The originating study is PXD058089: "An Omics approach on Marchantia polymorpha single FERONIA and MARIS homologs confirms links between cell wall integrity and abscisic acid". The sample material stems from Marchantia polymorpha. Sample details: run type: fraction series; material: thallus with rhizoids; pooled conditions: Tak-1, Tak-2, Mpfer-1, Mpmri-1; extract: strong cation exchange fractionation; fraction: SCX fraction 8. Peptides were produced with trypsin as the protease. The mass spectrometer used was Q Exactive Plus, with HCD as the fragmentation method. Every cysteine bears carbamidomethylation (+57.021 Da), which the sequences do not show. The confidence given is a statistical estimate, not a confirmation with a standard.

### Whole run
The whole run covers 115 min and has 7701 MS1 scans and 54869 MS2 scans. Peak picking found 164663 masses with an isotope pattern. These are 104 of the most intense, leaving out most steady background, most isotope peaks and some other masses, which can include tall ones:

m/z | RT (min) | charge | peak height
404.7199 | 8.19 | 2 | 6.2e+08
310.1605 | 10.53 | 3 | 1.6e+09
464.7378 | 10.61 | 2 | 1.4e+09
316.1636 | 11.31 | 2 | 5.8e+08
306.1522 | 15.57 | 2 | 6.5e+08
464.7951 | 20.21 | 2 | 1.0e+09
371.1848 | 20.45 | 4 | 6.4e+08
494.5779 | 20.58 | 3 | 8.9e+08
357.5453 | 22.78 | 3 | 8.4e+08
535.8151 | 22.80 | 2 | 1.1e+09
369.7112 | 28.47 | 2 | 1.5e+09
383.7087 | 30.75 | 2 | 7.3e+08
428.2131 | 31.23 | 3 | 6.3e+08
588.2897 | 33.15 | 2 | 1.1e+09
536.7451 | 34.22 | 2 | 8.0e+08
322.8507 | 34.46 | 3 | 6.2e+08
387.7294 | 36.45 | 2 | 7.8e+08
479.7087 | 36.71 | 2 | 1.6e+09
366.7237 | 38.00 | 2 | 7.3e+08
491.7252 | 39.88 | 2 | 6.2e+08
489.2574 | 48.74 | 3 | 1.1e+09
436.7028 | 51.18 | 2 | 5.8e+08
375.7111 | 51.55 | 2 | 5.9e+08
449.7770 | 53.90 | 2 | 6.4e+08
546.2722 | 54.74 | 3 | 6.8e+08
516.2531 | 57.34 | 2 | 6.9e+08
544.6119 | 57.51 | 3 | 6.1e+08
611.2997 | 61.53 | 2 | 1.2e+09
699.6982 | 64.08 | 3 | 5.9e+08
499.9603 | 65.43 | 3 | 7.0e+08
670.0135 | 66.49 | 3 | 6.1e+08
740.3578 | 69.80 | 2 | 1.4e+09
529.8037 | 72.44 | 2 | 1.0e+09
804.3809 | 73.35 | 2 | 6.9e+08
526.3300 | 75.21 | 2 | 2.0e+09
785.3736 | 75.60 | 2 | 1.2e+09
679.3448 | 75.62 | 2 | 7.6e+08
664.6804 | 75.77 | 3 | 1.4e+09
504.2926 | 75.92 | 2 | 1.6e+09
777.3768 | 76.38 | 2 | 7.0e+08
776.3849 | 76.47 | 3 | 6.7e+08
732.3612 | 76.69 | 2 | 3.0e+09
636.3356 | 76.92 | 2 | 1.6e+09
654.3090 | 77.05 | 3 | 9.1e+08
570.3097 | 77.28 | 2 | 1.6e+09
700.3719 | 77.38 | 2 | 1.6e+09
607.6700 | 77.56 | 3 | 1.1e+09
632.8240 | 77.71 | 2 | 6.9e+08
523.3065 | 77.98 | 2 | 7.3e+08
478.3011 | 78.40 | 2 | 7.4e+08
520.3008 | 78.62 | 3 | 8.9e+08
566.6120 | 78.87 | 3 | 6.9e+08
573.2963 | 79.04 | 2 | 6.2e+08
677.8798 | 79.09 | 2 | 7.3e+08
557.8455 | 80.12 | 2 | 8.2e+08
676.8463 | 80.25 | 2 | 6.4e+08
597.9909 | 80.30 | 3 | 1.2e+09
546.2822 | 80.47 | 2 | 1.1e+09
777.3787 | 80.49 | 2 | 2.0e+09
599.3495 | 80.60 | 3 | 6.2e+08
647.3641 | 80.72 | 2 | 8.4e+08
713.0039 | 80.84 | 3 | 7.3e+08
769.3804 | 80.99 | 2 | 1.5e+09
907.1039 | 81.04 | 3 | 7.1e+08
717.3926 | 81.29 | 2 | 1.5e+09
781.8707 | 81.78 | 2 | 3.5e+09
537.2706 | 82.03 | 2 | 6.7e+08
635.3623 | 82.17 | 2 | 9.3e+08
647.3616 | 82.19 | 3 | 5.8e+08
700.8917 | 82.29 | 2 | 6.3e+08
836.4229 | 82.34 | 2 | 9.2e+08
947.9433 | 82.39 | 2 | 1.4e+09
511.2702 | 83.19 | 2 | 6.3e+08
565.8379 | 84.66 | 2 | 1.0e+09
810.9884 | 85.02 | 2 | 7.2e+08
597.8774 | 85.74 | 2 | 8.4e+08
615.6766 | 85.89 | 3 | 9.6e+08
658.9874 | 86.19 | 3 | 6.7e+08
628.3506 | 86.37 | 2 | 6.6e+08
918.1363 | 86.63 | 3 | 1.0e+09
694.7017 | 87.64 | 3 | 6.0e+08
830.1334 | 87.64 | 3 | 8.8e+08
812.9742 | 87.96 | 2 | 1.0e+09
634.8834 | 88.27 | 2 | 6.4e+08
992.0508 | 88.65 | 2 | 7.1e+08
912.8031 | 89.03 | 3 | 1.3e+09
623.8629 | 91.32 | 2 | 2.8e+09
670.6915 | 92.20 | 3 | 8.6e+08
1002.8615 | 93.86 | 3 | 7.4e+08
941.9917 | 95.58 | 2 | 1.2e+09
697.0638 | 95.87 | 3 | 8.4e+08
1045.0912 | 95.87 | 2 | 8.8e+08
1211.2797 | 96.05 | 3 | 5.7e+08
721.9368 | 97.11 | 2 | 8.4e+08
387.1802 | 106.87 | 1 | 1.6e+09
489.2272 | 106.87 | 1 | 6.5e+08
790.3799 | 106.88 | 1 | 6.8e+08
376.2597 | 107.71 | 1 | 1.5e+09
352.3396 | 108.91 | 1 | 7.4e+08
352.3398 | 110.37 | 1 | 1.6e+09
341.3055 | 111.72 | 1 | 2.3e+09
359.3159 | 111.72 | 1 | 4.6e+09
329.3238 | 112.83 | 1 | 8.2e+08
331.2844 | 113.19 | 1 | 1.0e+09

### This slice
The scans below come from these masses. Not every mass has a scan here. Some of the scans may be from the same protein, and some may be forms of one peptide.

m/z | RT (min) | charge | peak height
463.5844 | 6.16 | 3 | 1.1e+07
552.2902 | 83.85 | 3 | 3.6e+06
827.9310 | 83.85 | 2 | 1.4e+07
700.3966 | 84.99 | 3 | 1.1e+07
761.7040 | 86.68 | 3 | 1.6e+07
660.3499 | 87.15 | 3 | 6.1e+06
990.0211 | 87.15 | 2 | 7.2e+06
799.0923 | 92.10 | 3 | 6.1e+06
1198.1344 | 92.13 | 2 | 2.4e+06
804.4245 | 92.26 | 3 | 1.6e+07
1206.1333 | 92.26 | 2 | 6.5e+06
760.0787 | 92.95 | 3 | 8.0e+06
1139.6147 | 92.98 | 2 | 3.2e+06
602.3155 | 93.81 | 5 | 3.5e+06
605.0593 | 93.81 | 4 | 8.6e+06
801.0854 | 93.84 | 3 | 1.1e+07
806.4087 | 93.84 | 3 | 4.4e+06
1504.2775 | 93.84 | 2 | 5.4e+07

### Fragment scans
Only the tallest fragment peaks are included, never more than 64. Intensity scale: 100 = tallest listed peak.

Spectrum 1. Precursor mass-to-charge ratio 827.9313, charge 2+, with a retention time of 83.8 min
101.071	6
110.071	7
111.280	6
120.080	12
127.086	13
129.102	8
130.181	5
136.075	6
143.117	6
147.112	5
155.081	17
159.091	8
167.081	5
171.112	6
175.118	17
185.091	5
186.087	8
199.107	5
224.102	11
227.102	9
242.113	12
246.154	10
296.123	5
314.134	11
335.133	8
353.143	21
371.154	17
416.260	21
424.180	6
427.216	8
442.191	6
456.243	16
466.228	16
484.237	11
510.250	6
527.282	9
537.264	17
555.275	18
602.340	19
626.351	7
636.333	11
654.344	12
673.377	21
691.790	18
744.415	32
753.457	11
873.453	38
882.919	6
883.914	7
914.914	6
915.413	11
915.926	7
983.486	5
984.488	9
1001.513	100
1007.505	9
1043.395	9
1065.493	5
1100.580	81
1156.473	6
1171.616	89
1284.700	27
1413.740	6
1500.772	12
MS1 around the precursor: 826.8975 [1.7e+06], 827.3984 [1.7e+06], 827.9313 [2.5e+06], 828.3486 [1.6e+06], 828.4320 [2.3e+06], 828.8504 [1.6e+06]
Peak identities: 175.12 is y(1), 246.15 is y(2), 416.26 is y(4), 602.34 is y(5), 673.38 is y(6), 744.42 is y(7), 873.45 is y(8), 1001.51 is y(9), 1100.58 is y(10), 1171.62 is y(11), 1284.70 is y(12), 1413.74 is y(13), 1500.77 is y(14), 155.08 is b(2), 242.11 is b(3), 371.15 is b(4), 484.24 is b(5), 555.28 is b(6), 654.34 is b(7), 984.49 is y(9)-NH3, 224.10 is b(3)-H2O, 353.14 is b(4)-H2O, 466.23 is b(5)-H2O, 537.26 is b(6)-H2O, 636.33 is b(7)-H2O, 127.09 is a(2), 456.24 is a(5), 527.28 is a(6), 626.35 is a(7), 143.12 is int(AV-CO), 167.08 is int(PS-H2O), 171.11 is int(AV), 185.09 is int(PS), 296.12 is int(PSE-H2O), 314.13 is int(PSE), 427.22 is int(PSEL), 101.07 is Q immonium, 159.09 is W immonium
Proposed sequence: GPSELAVQEAAWGLAR [0.99]
Source protein: Fructose-bisphosphate aldolase (AXG93_4542s1060, A0A176W271)

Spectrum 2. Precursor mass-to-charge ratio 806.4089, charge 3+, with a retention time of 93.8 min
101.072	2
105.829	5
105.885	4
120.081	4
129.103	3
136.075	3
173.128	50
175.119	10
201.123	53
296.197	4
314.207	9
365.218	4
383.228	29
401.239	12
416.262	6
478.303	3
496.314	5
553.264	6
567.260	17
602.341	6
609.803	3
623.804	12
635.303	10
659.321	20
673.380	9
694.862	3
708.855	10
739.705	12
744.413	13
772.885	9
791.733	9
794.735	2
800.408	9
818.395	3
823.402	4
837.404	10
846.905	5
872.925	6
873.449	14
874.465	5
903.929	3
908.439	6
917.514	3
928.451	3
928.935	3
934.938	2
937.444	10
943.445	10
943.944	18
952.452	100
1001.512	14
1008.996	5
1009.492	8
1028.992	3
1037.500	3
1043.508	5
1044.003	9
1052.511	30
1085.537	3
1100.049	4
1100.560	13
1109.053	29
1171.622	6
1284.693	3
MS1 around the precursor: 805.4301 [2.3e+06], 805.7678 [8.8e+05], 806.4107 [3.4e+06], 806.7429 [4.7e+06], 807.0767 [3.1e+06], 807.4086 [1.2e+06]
Against scan 1, this peptide measures about 762.36 Da heavier. The peaks in common include scan 1's y(1), y(4), y(5), y(6), y(7), y(9) and y(11).
Peak identities: 175.12 is y(1), 416.26 is y(4), 602.34 is y(5), 673.38 is y(6), 744.41 is y(7), 1001.51 is y(9), 1171.62 is y(11), 818.40 is y(15)^2, 846.91 is y(16)^2, 903.93 is y(17)^2, 952.45 is y(18)^2, 1009.00 is y(19)^2, 1052.51 is y(20)^2, 1109.05 is y(21)^2, 739.71 is y(21)^3, 201.12 is b(2), 314.21 is b(3), 401.24 is b(4), 943.45 is y(18)-H2O^2, 943.94 is y(18)-NH3^2, 1043.51 is y(20)-H2O^2, 1044.00 is y(20)-NH3^2, 1100.05 is y(21)-H2O^2, 296.20 is b(3)-H2O, 383.23 is b(4)-H2O, 496.31 is b(5)-H2O, 173.13 is a(2), 800.41 is parent-H2O^3, 101.07 is Q immonium, 1009.49 is y(19)^2 isotope
Proposed sequence: TVISIPNGPSELAVQEAAWGLAR + a calcium ion in place of two protons (+37.947 Da) (site open) [0.90]
Source protein: Fructose-bisphosphate aldolase (AXG93_4542s1060, A0A176W271)

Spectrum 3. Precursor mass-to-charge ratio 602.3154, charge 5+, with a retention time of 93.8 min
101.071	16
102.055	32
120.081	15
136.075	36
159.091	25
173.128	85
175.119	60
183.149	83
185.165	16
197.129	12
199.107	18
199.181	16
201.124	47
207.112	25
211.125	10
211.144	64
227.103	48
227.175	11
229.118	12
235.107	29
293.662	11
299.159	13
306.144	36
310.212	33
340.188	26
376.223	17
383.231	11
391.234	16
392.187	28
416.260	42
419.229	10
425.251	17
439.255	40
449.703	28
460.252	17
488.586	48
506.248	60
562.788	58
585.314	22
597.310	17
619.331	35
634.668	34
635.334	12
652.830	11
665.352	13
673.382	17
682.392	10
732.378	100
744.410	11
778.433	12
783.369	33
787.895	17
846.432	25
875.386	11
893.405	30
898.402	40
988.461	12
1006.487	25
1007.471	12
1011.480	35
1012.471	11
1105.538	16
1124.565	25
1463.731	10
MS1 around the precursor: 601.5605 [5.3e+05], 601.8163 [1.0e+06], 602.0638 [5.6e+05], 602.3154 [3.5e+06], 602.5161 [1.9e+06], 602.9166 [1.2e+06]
Peak identities: 175.12 is y(1), 460.25 is y(4), 597.31 is y(5), 299.16 is y(5)^2, 783.37 is y(7), 392.19 is y(7)^2, 898.40 is y(8), 449.70 is y(8)^2, 1011.48 is y(9), 506.25 is y(9)^2, 1124.57 is y(10), 562.79 is y(10)^2, 619.33 is y(11)^2, 1463.73 is y(13), 732.38 is y(13)^2, 488.59 is y(13)^3, 846.43 is y(15)^2, 634.67 is y(17)^3, 235.11 is b(2), 306.14 is b(3), 419.23 is b(4), 893.41 is b(9), 1006.49 is b(10), 1105.54 is b(11), 787.90 is y(14)-H2O^2, 875.39 is b(9)-H2O, 988.46 is b(10)-H2O, 207.11 is a(2), 391.23 is a(4), 173.13 is int(IS-CO), 183.15 is int(PI-CO), 197.13 is int(VP), 199.11 is int(EP-CO), 199.18 is int(IL-CO), 201.12 is int(IS), 211.14 is int(PI), 227.10 is int(EP), 227.18 is int(IL), 229.12 is int(VE), 310.21 is int(LVP), 340.19 is int(PEI), 439.26 is int(PIVE), 665.35 is int(PIVEPE), 101.07 is Q immonium, 102.06 is E immonium, 136.08 is Y immonium
Proposed sequence: YAAISQDSGLVPIVEPEILLDGEHGIDR isolated at M+1 [0.99]
Source protein: Fructose-bisphosphate aldolase (AXG93_4542s1060, A0A176W271)

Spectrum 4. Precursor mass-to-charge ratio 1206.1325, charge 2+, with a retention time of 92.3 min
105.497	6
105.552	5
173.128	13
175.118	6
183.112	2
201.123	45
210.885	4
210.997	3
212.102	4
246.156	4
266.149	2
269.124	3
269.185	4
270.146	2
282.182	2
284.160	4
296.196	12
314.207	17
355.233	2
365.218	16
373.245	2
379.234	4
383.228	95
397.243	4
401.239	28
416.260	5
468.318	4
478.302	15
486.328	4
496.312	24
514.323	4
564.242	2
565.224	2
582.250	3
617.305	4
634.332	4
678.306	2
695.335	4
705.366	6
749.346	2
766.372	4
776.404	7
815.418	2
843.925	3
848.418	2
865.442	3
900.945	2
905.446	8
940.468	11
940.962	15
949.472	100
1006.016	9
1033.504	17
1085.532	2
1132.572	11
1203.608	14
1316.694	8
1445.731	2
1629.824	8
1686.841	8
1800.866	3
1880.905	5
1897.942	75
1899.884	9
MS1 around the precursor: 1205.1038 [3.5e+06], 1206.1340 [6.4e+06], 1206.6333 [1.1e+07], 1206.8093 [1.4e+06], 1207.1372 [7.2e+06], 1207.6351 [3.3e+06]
Against scan 2, the neutral mass is about 5.95 Da lighter. Shared peaks include scan 2's b(2), b(3), b(4), y(1) and y(4). Shifted by that mass, divided by the ion's charge: scan 2's y(15)^2 to 815.42, y(16)^2 to 843.93, y(17)^2 to 900.95, y(18)^2 to 949.47, y(19)^2 to 1006.02.
Peak identities: 175.12 is y(1), 246.16 is y(2), 416.26 is y(4), 634.33 is y(5), 705.37 is y(6), 776.40 is y(7), 905.45 is y(8), 1033.50 is y(9), 1132.57 is y(10), 1203.61 is y(11), 1316.69 is y(12), 1445.73 is y(13), 1629.82 is y(15), 815.42 is y(15)^2, 1686.84 is y(16), 843.93 is y(16)^2, 900.95 is y(17)^2, 1897.94 is y(18), 949.47 is y(18)^2, 1006.02 is y(19)^2, 201.12 is b(2), 314.21 is b(3), 401.24 is b(4), 514.32 is b(5), 617.31 is y(5)-NH3, 1880.91 is y(18)-NH3, 940.47 is y(18)-H2O^2, 940.96 is y(18)-NH3^2, 183.11 is b(2)-H2O, 296.20 is b(3)-H2O, 383.23 is b(4)-H2O, 496.31 is b(5)-H2O, 173.13 is a(2), 373.25 is a(4), 486.33 is a(5), 212.10 is int(PN), 269.12 is int(PNG), 582.25 is int(PNGPSE)
Proposed sequence: TVISIPNGPSELAVQEAAW[Dioxidation]GLAR [0.90]
Source protein: Fructose-bisphosphate aldolase (AXG93_4542s1060, A0A176W271)

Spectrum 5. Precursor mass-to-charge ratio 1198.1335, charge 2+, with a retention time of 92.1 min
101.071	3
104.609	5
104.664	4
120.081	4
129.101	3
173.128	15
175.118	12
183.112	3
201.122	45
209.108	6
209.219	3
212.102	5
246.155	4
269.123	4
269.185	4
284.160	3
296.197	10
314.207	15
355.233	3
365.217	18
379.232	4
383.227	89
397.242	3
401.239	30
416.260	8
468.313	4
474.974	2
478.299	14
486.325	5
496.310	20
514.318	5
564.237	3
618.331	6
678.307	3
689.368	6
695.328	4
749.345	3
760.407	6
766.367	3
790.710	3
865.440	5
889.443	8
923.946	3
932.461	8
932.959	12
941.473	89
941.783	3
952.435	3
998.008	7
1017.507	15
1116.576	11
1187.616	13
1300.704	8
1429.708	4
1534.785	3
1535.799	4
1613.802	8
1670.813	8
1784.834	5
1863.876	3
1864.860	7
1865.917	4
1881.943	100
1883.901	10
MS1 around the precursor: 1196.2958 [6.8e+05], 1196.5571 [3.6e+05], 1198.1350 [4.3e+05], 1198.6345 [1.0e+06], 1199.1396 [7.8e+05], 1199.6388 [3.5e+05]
Relative to scan 4, this peptide measures about 16.00 Da lighter. Recurring here: scan 4's b(2), b(3), b(4), b(5), y(1), y(2) and y(4). Shifted by that mass: that scan's y(5) to 618.33, y(6) to 689.37, y(7) to 760.41, y(8) to 889.44, y(9) to 1017.51.
Peak identities: 175.12 is y(1), 246.16 is y(2), 416.26 is y(4), 618.33 is y(5), 689.37 is y(6), 760.41 is y(7), 889.44 is y(8), 1017.51 is y(9), 1116.58 is y(10), 1187.62 is y(11), 1300.70 is y(12), 1613.80 is y(15), 1881.94 is y(18), 941.47 is y(18)^2, 998.01 is y(19)^2, 201.12 is b(2), 314.21 is b(3), 401.24 is b(4), 514.32 is b(5), 932.46 is y(18)-H2O^2, 932.96 is y(18)-NH3^2, 183.11 is b(2)-H2O, 296.20 is b(3)-H2O, 383.23 is b(4)-H2O, 496.31 is b(5)-H2O, 173.13 is a(2), 486.33 is a(5), 212.10 is int(PN), 269.12 is int(PNG), 101.07 is Q immonium
Proposed sequence: TVISIPNGPSELAVQEAAW[Oxidation]GLAR [0.90]
Source protein: Fructose-bisphosphate aldolase (AXG93_4542s1060, A0A176W271)

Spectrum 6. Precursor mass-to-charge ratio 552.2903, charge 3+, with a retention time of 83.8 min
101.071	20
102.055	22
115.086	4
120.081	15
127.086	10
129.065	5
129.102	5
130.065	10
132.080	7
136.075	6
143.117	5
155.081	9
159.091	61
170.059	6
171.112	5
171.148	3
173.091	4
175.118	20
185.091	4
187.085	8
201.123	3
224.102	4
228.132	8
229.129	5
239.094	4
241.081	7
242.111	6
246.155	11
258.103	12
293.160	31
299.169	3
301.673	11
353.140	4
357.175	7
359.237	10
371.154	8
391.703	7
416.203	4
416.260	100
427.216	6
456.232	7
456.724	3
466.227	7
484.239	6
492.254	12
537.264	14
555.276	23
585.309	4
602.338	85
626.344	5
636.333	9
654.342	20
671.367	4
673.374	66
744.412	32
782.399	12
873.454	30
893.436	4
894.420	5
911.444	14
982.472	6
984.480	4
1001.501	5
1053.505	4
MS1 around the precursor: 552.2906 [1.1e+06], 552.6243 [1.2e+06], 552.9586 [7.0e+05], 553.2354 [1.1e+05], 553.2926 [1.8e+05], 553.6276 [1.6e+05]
Same neutral mass as scan 1, in a different charge state and at about the same time. The peaks in common include that scan's y(1), y(2), y(4), y(5), y(6), y(7), y(8) and y(9).
Peak identities: 175.12 is y(1), 246.16 is y(2), 359.24 is y(3), 416.26 is y(4), 602.34 is y(5), 301.67 is y(5)^2, 673.37 is y(6), 744.41 is y(7), 873.45 is y(8), 1001.50 is y(9), 155.08 is b(2), 242.11 is b(3), 371.15 is b(4), 484.24 is b(5), 555.28 is b(6), 654.34 is b(7), 782.40 is b(8), 911.44 is b(9), 982.47 is b(10), 1053.51 is b(11), 229.13 is y(2)-NH3, 585.31 is y(5)-NH3, 293.16 is y(5)-NH3^2, 984.48 is y(9)-NH3, 492.25 is y(9)-H2O^2, 224.10 is b(3)-H2O, 353.14 is b(4)-H2O, 466.23 is b(5)-H2O, 537.26 is b(6)-H2O, 636.33 is b(7)-H2O, 893.44 is b(9)-H2O, 894.42 is b(9)-NH3, 127.09 is a(2), 626.34 is a(7), 143.12 is int(AV-CO), 171.11 is int(AV), 185.09 is int(PS), 228.13 is int(VQ), 299.17 is int(AVQ), 357.18 is int(VQE), 427.22 is int(PSEL), 101.07 is Q immonium, 102.06 is E immonium, 159.09 is W immonium
Proposed sequence: GPSELAVQEAAWGLAR [0.99]
Source protein: Fructose-bisphosphate aldolase (AXG93_4542s1060, A0A176W271)

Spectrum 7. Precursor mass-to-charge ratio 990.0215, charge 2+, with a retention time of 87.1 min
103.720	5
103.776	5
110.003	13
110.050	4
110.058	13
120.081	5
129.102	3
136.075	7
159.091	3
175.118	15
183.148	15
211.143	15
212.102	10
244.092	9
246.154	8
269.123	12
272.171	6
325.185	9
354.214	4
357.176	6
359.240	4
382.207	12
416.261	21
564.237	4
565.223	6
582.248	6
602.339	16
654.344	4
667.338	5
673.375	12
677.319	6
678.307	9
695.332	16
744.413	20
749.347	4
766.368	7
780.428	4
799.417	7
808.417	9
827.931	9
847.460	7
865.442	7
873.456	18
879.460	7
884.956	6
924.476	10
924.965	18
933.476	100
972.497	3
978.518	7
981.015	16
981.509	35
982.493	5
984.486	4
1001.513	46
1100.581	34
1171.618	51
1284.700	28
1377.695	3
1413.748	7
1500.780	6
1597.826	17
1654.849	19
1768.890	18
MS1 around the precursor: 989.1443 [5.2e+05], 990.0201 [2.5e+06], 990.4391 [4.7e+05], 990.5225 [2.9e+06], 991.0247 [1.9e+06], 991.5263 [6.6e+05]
Compared with scan 6, this peptide measures about 324.18 Da heavier. Recurring here: scan 6's y(2), y(3), y(4), y(5), y(6), y(7), y(8) and y(9). Moved by the same mass: that scan's b(4) to 695.33 (b(7) here), b(5) to 808.42 (b(8) here), b(6) to 879.46 (b(9) here), b(7) to 978.52 (b(10) here), b(11) to 1377.70 (b(14) here).
Peak identities: 175.12 is y(1), 246.15 is y(2), 359.24 is y(3), 416.26 is y(4), 602.34 is y(5), 673.38 is y(6), 744.41 is y(7), 873.46 is y(8), 1001.51 is y(9), 1100.58 is y(10), 1171.62 is y(11), 1284.70 is y(12), 1413.75 is y(13), 1500.78 is y(14), 1597.83 is y(15), 799.42 is y(15)^2, 1654.85 is y(16), 827.93 is y(16)^2, 1768.89 is y(17), 884.96 is y(17)^2, 933.48 is y(18)^2, 211.14 is b(2), 325.19 is b(3), 382.21 is b(4), 695.33 is b(7), 808.42 is b(8), 879.46 is b(9), 978.52 is b(10), 1377.70 is b(14), 984.49 is y(9)-NH3, 924.48 is y(18)-H2O^2, 924.97 is y(18)-NH3^2, 677.32 is b(7)-H2O, 678.31 is b(7)-NH3, 183.15 is a(2), 354.21 is a(4), 667.34 is a(7), 780.43 is a(8), 981.02 is parent-H2O^2, 981.51 is parent-NH3^2, 212.10 is int(PN), 269.12 is int(PNG), 357.18 is int(VQE), 582.25 is int(PNGPSE), 159.09 is W immonium
Proposed sequence: IPNGPSELAVQEAAWGLAR [0.99]
Source protein: Fructose-bisphosphate aldolase (AXG93_4542s1060, A0A176W271)

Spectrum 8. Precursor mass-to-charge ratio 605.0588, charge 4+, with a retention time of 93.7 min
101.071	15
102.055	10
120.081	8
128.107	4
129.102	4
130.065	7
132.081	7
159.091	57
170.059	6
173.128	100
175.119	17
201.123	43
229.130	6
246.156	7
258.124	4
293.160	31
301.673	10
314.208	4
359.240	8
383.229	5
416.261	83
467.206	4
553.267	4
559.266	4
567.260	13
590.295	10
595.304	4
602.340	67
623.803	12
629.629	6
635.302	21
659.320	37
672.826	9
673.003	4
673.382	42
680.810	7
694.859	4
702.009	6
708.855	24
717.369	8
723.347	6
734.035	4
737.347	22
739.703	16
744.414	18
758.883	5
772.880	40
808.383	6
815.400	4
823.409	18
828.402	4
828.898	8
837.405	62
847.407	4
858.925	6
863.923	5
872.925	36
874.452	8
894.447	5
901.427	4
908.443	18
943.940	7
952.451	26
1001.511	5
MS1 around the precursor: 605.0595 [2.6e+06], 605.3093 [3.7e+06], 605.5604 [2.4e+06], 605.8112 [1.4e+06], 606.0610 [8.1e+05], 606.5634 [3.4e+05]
The same neutral mass as scan 2, in a different charge state and at about the same time. Shared peaks include that scan's b(3), y(1), y(4), y(5), y(6), y(7), y(9) and y(18)^2.
Peak identities: 175.12 is y(1), 246.16 is y(2), 359.24 is y(3), 416.26 is y(4), 602.34 is y(5), 301.67 is y(5)^2, 673.38 is y(6), 744.41 is y(7), 1001.51 is y(9), 952.45 is y(18)^2, 201.12 is b(2), 314.21 is b(3), 229.13 is y(2)-NH3, 293.16 is y(5)-NH3^2, 943.94 is y(18)-NH3^2, 383.23 is b(4)-H2O, 173.13 is a(2), 258.12 is int(AW), 101.07 is Q immonium, 102.06 is E immonium, 159.09 is W immonium
Proposed sequence: TVISIPNGPSELAVQEAAWGLAR + a calcium ion in place of two protons (+37.947 Da) (site open) [0.90]
Source protein: Fructose-bisphosphate aldolase (AXG93_4542s1060, A0A176W271)

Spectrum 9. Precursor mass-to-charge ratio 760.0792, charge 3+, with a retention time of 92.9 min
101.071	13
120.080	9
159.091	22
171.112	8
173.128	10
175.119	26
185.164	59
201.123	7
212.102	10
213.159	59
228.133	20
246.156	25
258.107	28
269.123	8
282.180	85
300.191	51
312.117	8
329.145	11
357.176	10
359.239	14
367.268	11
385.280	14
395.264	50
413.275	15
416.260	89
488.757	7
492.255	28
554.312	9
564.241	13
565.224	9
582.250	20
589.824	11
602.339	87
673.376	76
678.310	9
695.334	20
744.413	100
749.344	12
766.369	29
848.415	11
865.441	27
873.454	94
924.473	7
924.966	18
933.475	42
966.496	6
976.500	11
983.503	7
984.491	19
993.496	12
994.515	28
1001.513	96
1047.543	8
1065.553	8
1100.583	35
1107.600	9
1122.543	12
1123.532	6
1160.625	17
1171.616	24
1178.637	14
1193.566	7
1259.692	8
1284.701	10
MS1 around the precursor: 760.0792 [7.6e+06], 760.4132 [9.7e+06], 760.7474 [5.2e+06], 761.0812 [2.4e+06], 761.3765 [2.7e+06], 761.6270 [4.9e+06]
Relative to scan 7, the neutral mass is about 299.19 Da heavier. The peaks in common include that scan's y(6), y(7), y(8), y(9), y(10), y(11), y(12) and y(18)^2. Shifted by that mass: that scan's b(7) to 994.52 (b(10) here), b(8) to 1107.60 (b(11) here), b(9) to 1178.64 (b(12) here).
Peak identities: 175.12 is y(1), 246.16 is y(2), 359.24 is y(3), 416.26 is y(4), 602.34 is y(5), 673.38 is y(6), 744.41 is y(7), 873.45 is y(8), 1001.51 is y(9), 1100.58 is y(10), 1171.62 is y(11), 1284.70 is y(12), 933.48 is y(18)^2, 213.16 is b(2), 300.19 is b(3), 413.28 is b(4), 994.52 is b(10), 1107.60 is b(11), 1178.64 is b(12), 983.50 is y(9)-H2O, 984.49 is y(9)-NH3, 492.26 is y(9)-H2O^2, 924.47 is y(18)-H2O^2, 924.97 is y(18)-NH3^2, 282.18 is b(3)-H2O, 395.26 is b(4)-H2O, 976.50 is b(10)-H2O, 1160.63 is b(12)-H2O, 1259.69 is b(13)-H2O, 185.16 is a(2), 385.28 is a(4), 171.11 is int(AV), 173.13 is int(IS-CO), 201.12 is int(IS), 212.10 is int(PN), 228.13 is int(VQ), 258.11 is int(QE), 269.12 is int(PNG), 329.15 is int(QEA), 357.18 is int(VQE), 582.25 is int(PNGPSE), 101.07 is Q immonium, 159.09 is W immonium
Proposed sequence: VISIPNGPSELAVQEAAWGLAR [0.99]
Source protein: Fructose-bisphosphate aldolase (AXG93_4542s1060, A0A176W271)

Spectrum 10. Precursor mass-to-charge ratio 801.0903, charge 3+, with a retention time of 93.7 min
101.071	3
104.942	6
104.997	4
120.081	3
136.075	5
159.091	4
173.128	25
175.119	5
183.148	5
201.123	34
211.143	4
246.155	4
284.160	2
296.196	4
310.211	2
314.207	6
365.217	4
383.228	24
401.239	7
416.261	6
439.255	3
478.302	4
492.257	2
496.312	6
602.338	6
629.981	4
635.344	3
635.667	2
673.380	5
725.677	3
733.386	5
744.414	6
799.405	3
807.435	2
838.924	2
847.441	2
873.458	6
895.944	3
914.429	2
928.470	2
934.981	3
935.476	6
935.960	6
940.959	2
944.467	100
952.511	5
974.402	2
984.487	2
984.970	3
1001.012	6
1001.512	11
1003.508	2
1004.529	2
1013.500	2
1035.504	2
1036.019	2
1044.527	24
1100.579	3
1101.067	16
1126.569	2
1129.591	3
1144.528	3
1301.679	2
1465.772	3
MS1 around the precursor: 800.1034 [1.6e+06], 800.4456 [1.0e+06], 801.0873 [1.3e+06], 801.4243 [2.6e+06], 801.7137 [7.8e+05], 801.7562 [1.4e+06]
Relative to scan 5, this peptide measures about 6.00 Da heavier. Shared peaks include scan 5's b(2), b(3), b(4), y(1), y(2) and y(4). Moved by the same mass, divided by the ion's charge: scan 5's y(18)^2 to 944.47, y(19)^2 to 1001.01.
Peak identities: 175.12 is y(1), 246.16 is y(2), 416.26 is y(4), 602.34 is y(5), 673.38 is y(6), 744.41 is y(7), 873.46 is y(8), 1001.51 is y(9), 1100.58 is y(10), 838.92 is y(16)^2, 895.94 is y(17)^2, 944.47 is y(18)^2, 1001.01 is y(19)^2, 1044.53 is y(20)^2, 1101.07 is y(21)^2, 201.12 is b(2), 314.21 is b(3), 401.24 is b(4), 1301.68 is b(13), 984.49 is y(9)-NH3, 492.26 is y(9)-H2O^2, 935.96 is y(18)-NH3^2, 1036.02 is y(20)-NH3^2, 296.20 is b(3)-H2O, 383.23 is b(4)-H2O, 496.31 is b(5)-H2O, 173.13 is a(2), 183.15 is int(IP-CO), 211.14 is int(IP), 101.07 is Q immonium, 159.09 is W immonium
Proposed sequence: TVISIPNGPSELAVQEAAWGLAR with a sodium ion in place of a proton (+21.982 Da); the site is not settled [0.90]
Source protein: Fructose-bisphosphate aldolase (AXG93_4542s1060, A0A176W271)

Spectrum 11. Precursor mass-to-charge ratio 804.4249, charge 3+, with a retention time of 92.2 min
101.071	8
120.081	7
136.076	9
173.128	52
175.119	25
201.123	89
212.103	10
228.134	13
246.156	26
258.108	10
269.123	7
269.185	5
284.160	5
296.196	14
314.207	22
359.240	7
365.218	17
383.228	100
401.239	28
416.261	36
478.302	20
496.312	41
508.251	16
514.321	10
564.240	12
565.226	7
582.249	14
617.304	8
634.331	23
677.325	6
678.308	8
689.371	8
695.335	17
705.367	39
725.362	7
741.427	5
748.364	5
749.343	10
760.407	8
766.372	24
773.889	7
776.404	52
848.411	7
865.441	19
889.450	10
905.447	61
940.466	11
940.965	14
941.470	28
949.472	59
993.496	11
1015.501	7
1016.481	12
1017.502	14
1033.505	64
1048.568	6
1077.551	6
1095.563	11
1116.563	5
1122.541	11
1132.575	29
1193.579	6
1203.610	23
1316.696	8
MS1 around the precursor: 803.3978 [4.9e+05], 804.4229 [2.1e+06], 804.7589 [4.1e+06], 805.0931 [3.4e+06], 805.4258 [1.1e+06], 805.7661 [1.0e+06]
The same neutral mass as scan 4, at another charge and at about the same time. Shared peaks include scan 4's y(6), y(7), y(8), y(9), y(10), y(11), y(12) and y(18)^2.
Peak identities: 175.12 is y(1), 246.16 is y(2), 359.24 is y(3), 416.26 is y(4), 634.33 is y(5), 705.37 is y(6), 776.40 is y(7), 905.45 is y(8), 1033.51 is y(9), 1132.58 is y(10), 1203.61 is y(11), 1316.70 is y(12), 949.47 is y(18)^2, 201.12 is b(2), 314.21 is b(3), 401.24 is b(4), 514.32 is b(5), 1095.56 is b(11), 617.30 is y(5)-NH3, 1015.50 is y(9)-H2O, 1016.48 is y(9)-NH3, 508.25 is y(9)-H2O^2, 940.47 is y(18)-H2O^2, 940.97 is y(18)-NH3^2, 296.20 is b(3)-H2O, 383.23 is b(4)-H2O, 496.31 is b(5)-H2O, 1077.55 is b(11)-H2O, 173.13 is a(2), 212.10 is int(PN), 228.13 is int(VQ), 258.11 is int(QE), 269.12 is int(PNG), 582.25 is int(PNGPSE), 101.07 is Q immonium, 941.47 is y(18)-NH3^2 isotope
Proposed sequence: TVISIPNGPSELAVQEAAW[Dioxidation]GLAR [0.90]
Source protein: Fructose-bisphosphate aldolase (AXG93_4542s1060, A0A176W271)

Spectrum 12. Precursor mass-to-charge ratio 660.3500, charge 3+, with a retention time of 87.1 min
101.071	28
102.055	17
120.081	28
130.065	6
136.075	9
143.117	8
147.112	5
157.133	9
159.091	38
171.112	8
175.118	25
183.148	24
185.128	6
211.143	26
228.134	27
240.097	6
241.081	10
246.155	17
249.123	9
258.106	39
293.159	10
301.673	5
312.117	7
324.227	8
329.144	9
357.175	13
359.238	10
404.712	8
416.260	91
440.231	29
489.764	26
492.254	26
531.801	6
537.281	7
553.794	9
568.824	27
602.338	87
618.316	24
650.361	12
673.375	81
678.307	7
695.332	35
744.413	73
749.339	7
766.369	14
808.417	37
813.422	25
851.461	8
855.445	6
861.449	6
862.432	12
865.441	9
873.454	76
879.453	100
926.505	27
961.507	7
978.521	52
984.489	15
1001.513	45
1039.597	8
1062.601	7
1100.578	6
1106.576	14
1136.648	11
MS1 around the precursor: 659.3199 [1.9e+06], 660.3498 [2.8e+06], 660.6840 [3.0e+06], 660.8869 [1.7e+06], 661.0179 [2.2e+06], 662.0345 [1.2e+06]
Same neutral mass as scan 7, at another charge and at about the same time. Shared peaks include that scan's y(3), y(4), y(5), y(6), y(7), y(8), y(9) and y(10).
Peak identities: 175.12 is y(1), 246.16 is y(2), 359.24 is y(3), 416.26 is y(4), 602.34 is y(5), 301.67 is y(5)^2, 673.38 is y(6), 744.41 is y(7), 873.45 is y(8), 1001.51 is y(9), 1100.58 is y(10), 211.14 is b(2), 695.33 is b(7), 808.42 is b(8), 879.45 is b(9), 978.52 is b(10), 1106.58 is b(11), 293.16 is y(5)-NH3^2, 855.45 is y(8)-H2O, 984.49 is y(9)-NH3, 492.25 is y(9)-H2O^2, 678.31 is b(7)-NH3, 861.45 is b(9)-H2O, 862.43 is b(9)-NH3, 183.15 is a(2), 851.46 is a(9), 143.12 is int(AV-CO), 157.13 is int(LA-CO), 171.11 is int(AV), 185.13 is int(LA), 228.13 is int(VQ), 240.10 is int(QE-H2O), 258.11 is int(QE), 329.14 is int(QEA), 357.18 is int(VQE), 101.07 is Q immonium, 102.06 is E immonium, 159.09 is W immonium
Proposed sequence: IPNGPSELAVQEAAWGLAR [0.95]
Source protein: Fructose-bisphosphate aldolase (AXG93_4542s1060, A0A176W271)

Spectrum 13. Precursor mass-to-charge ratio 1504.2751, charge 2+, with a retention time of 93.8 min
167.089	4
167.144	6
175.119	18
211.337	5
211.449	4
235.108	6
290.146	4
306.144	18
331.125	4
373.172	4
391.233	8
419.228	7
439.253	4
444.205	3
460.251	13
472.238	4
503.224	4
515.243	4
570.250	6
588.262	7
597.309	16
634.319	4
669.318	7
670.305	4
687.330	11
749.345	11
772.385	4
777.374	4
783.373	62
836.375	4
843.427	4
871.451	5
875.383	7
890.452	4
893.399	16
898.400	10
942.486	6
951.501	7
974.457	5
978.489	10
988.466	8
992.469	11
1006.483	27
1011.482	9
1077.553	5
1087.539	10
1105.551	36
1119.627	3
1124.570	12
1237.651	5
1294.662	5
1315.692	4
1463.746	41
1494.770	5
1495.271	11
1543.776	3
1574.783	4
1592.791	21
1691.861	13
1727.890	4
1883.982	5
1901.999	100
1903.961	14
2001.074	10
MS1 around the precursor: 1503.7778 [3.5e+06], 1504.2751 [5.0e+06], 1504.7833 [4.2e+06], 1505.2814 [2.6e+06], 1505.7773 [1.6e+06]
Peak identities: 175.12 is y(1), 290.15 is y(2), 460.25 is y(4), 597.31 is y(5), 783.37 is y(7), 898.40 is y(8), 1011.48 is y(9), 1124.57 is y(10), 1237.65 is y(11), 1463.75 is y(13), 1592.79 is y(14), 1691.86 is y(15), 1902.00 is y(17), 951.50 is y(17)^2, 2001.07 is y(18), 1294.66 is y(24)^2, 235.11 is b(2), 306.14 is b(3), 419.23 is b(4), 634.32 is b(6), 749.35 is b(7), 836.38 is b(8), 893.40 is b(9), 1006.48 is b(10), 1105.55 is b(11), 1315.69 is b(13), 1574.78 is y(14)-H2O, 1883.98 is y(17)-H2O, 942.49 is y(17)-H2O^2, 875.38 is b(9)-H2O, 988.47 is b(10)-H2O, 1087.54 is b(11)-H2O, 391.23 is a(4), 978.49 is a(10), 1077.55 is a(11), 1494.77 is parent-H2O^2, 1495.27 is parent-NH3^2, 331.13 is int(SQD), 373.17 is int(DSGL), 439.25 is int(PIVE), 444.21 is int(ISQD)
Proposed sequence: YAAISQDSGLVPIVEPEILLDGEHGIDR isolated at M+1 [0.99]
Source protein: Fructose-bisphosphate aldolase (AXG93_4542s1060, A0A176W271)

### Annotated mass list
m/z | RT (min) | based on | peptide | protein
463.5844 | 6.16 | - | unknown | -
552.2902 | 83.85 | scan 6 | GPSELAVQEAAWGLAR | Fructose-bisphosphate aldolase (A0A176W271)
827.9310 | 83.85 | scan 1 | GPSELAVQEAAWGLAR | Fructose-bisphosphate aldolase (A0A176W271)
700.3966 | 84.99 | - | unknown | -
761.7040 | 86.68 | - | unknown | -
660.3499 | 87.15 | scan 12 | IPNGPSELAVQEAAWGLAR | Fructose-bisphosphate aldolase (A0A176W271)
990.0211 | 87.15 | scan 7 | IPNGPSELAVQEAAWGLAR | Fructose-bisphosphate aldolase (A0A176W271)
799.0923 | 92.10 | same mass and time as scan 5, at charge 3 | TVISIPNGPSELAVQEAAW[Oxidation]GLAR | Fructose-bisphosphate aldolase (A0A176W271)
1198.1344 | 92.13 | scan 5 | TVISIPNGPSELAVQEAAW[Oxidation]GLAR | Fructose-bisphosphate aldolase (A0A176W271)
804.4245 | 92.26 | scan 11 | TVISIPNGPSELAVQEAAW[Dioxidation]GLAR | Fructose-bisphosphate aldolase (A0A176W271)
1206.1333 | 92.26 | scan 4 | TVISIPNGPSELAVQEAAW[Dioxidation]GLAR | Fructose-bisphosphate aldolase (A0A176W271)
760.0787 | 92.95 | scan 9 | VISIPNGPSELAVQEAAWGLAR | Fructose-bisphosphate aldolase (A0A176W271)
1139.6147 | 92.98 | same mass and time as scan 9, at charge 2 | VISIPNGPSELAVQEAAWGLAR | Fructose-bisphosphate aldolase (A0A176W271)
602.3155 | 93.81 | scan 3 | YAAISQDSGLVPIVEPEILLDGEHGIDR isolated at M+1 | Fructose-bisphosphate aldolase (A0A176W271)
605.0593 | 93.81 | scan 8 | TVISIPNGPSELAVQEAAWGLAR and a calcium ion in place of two protons (+37.947 Da), position not fixed by the fragments | Fructose-bisphosphate aldolase (A0A176W271)
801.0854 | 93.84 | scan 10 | TVISIPNGPSELAVQEAAWGLAR, carrying a sodium ion in place of a proton (+21.982 Da) at an undetermined site | Fructose-bisphosphate aldolase (A0A176W271)
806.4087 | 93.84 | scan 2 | TVISIPNGPSELAVQEAAWGLAR + a calcium ion in place of two protons (+37.947 Da) (site open) | Fructose-bisphosphate aldolase (A0A176W271)
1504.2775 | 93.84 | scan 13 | YAAISQDSGLVPIVEPEILLDGEHGIDR isolated at M+1 | Fructose-bisphosphate aldolase (A0A176W271)

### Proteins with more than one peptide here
- Scans 1, 2, 3, 4, 5, 6, 7, 8, 9, 10, 11, 12 and 13: 5 peptides of Fructose-bisphosphate aldolase (AXG93_4542s1060, A0A176W271). These scans cover residues 188-238 of its 398 residues.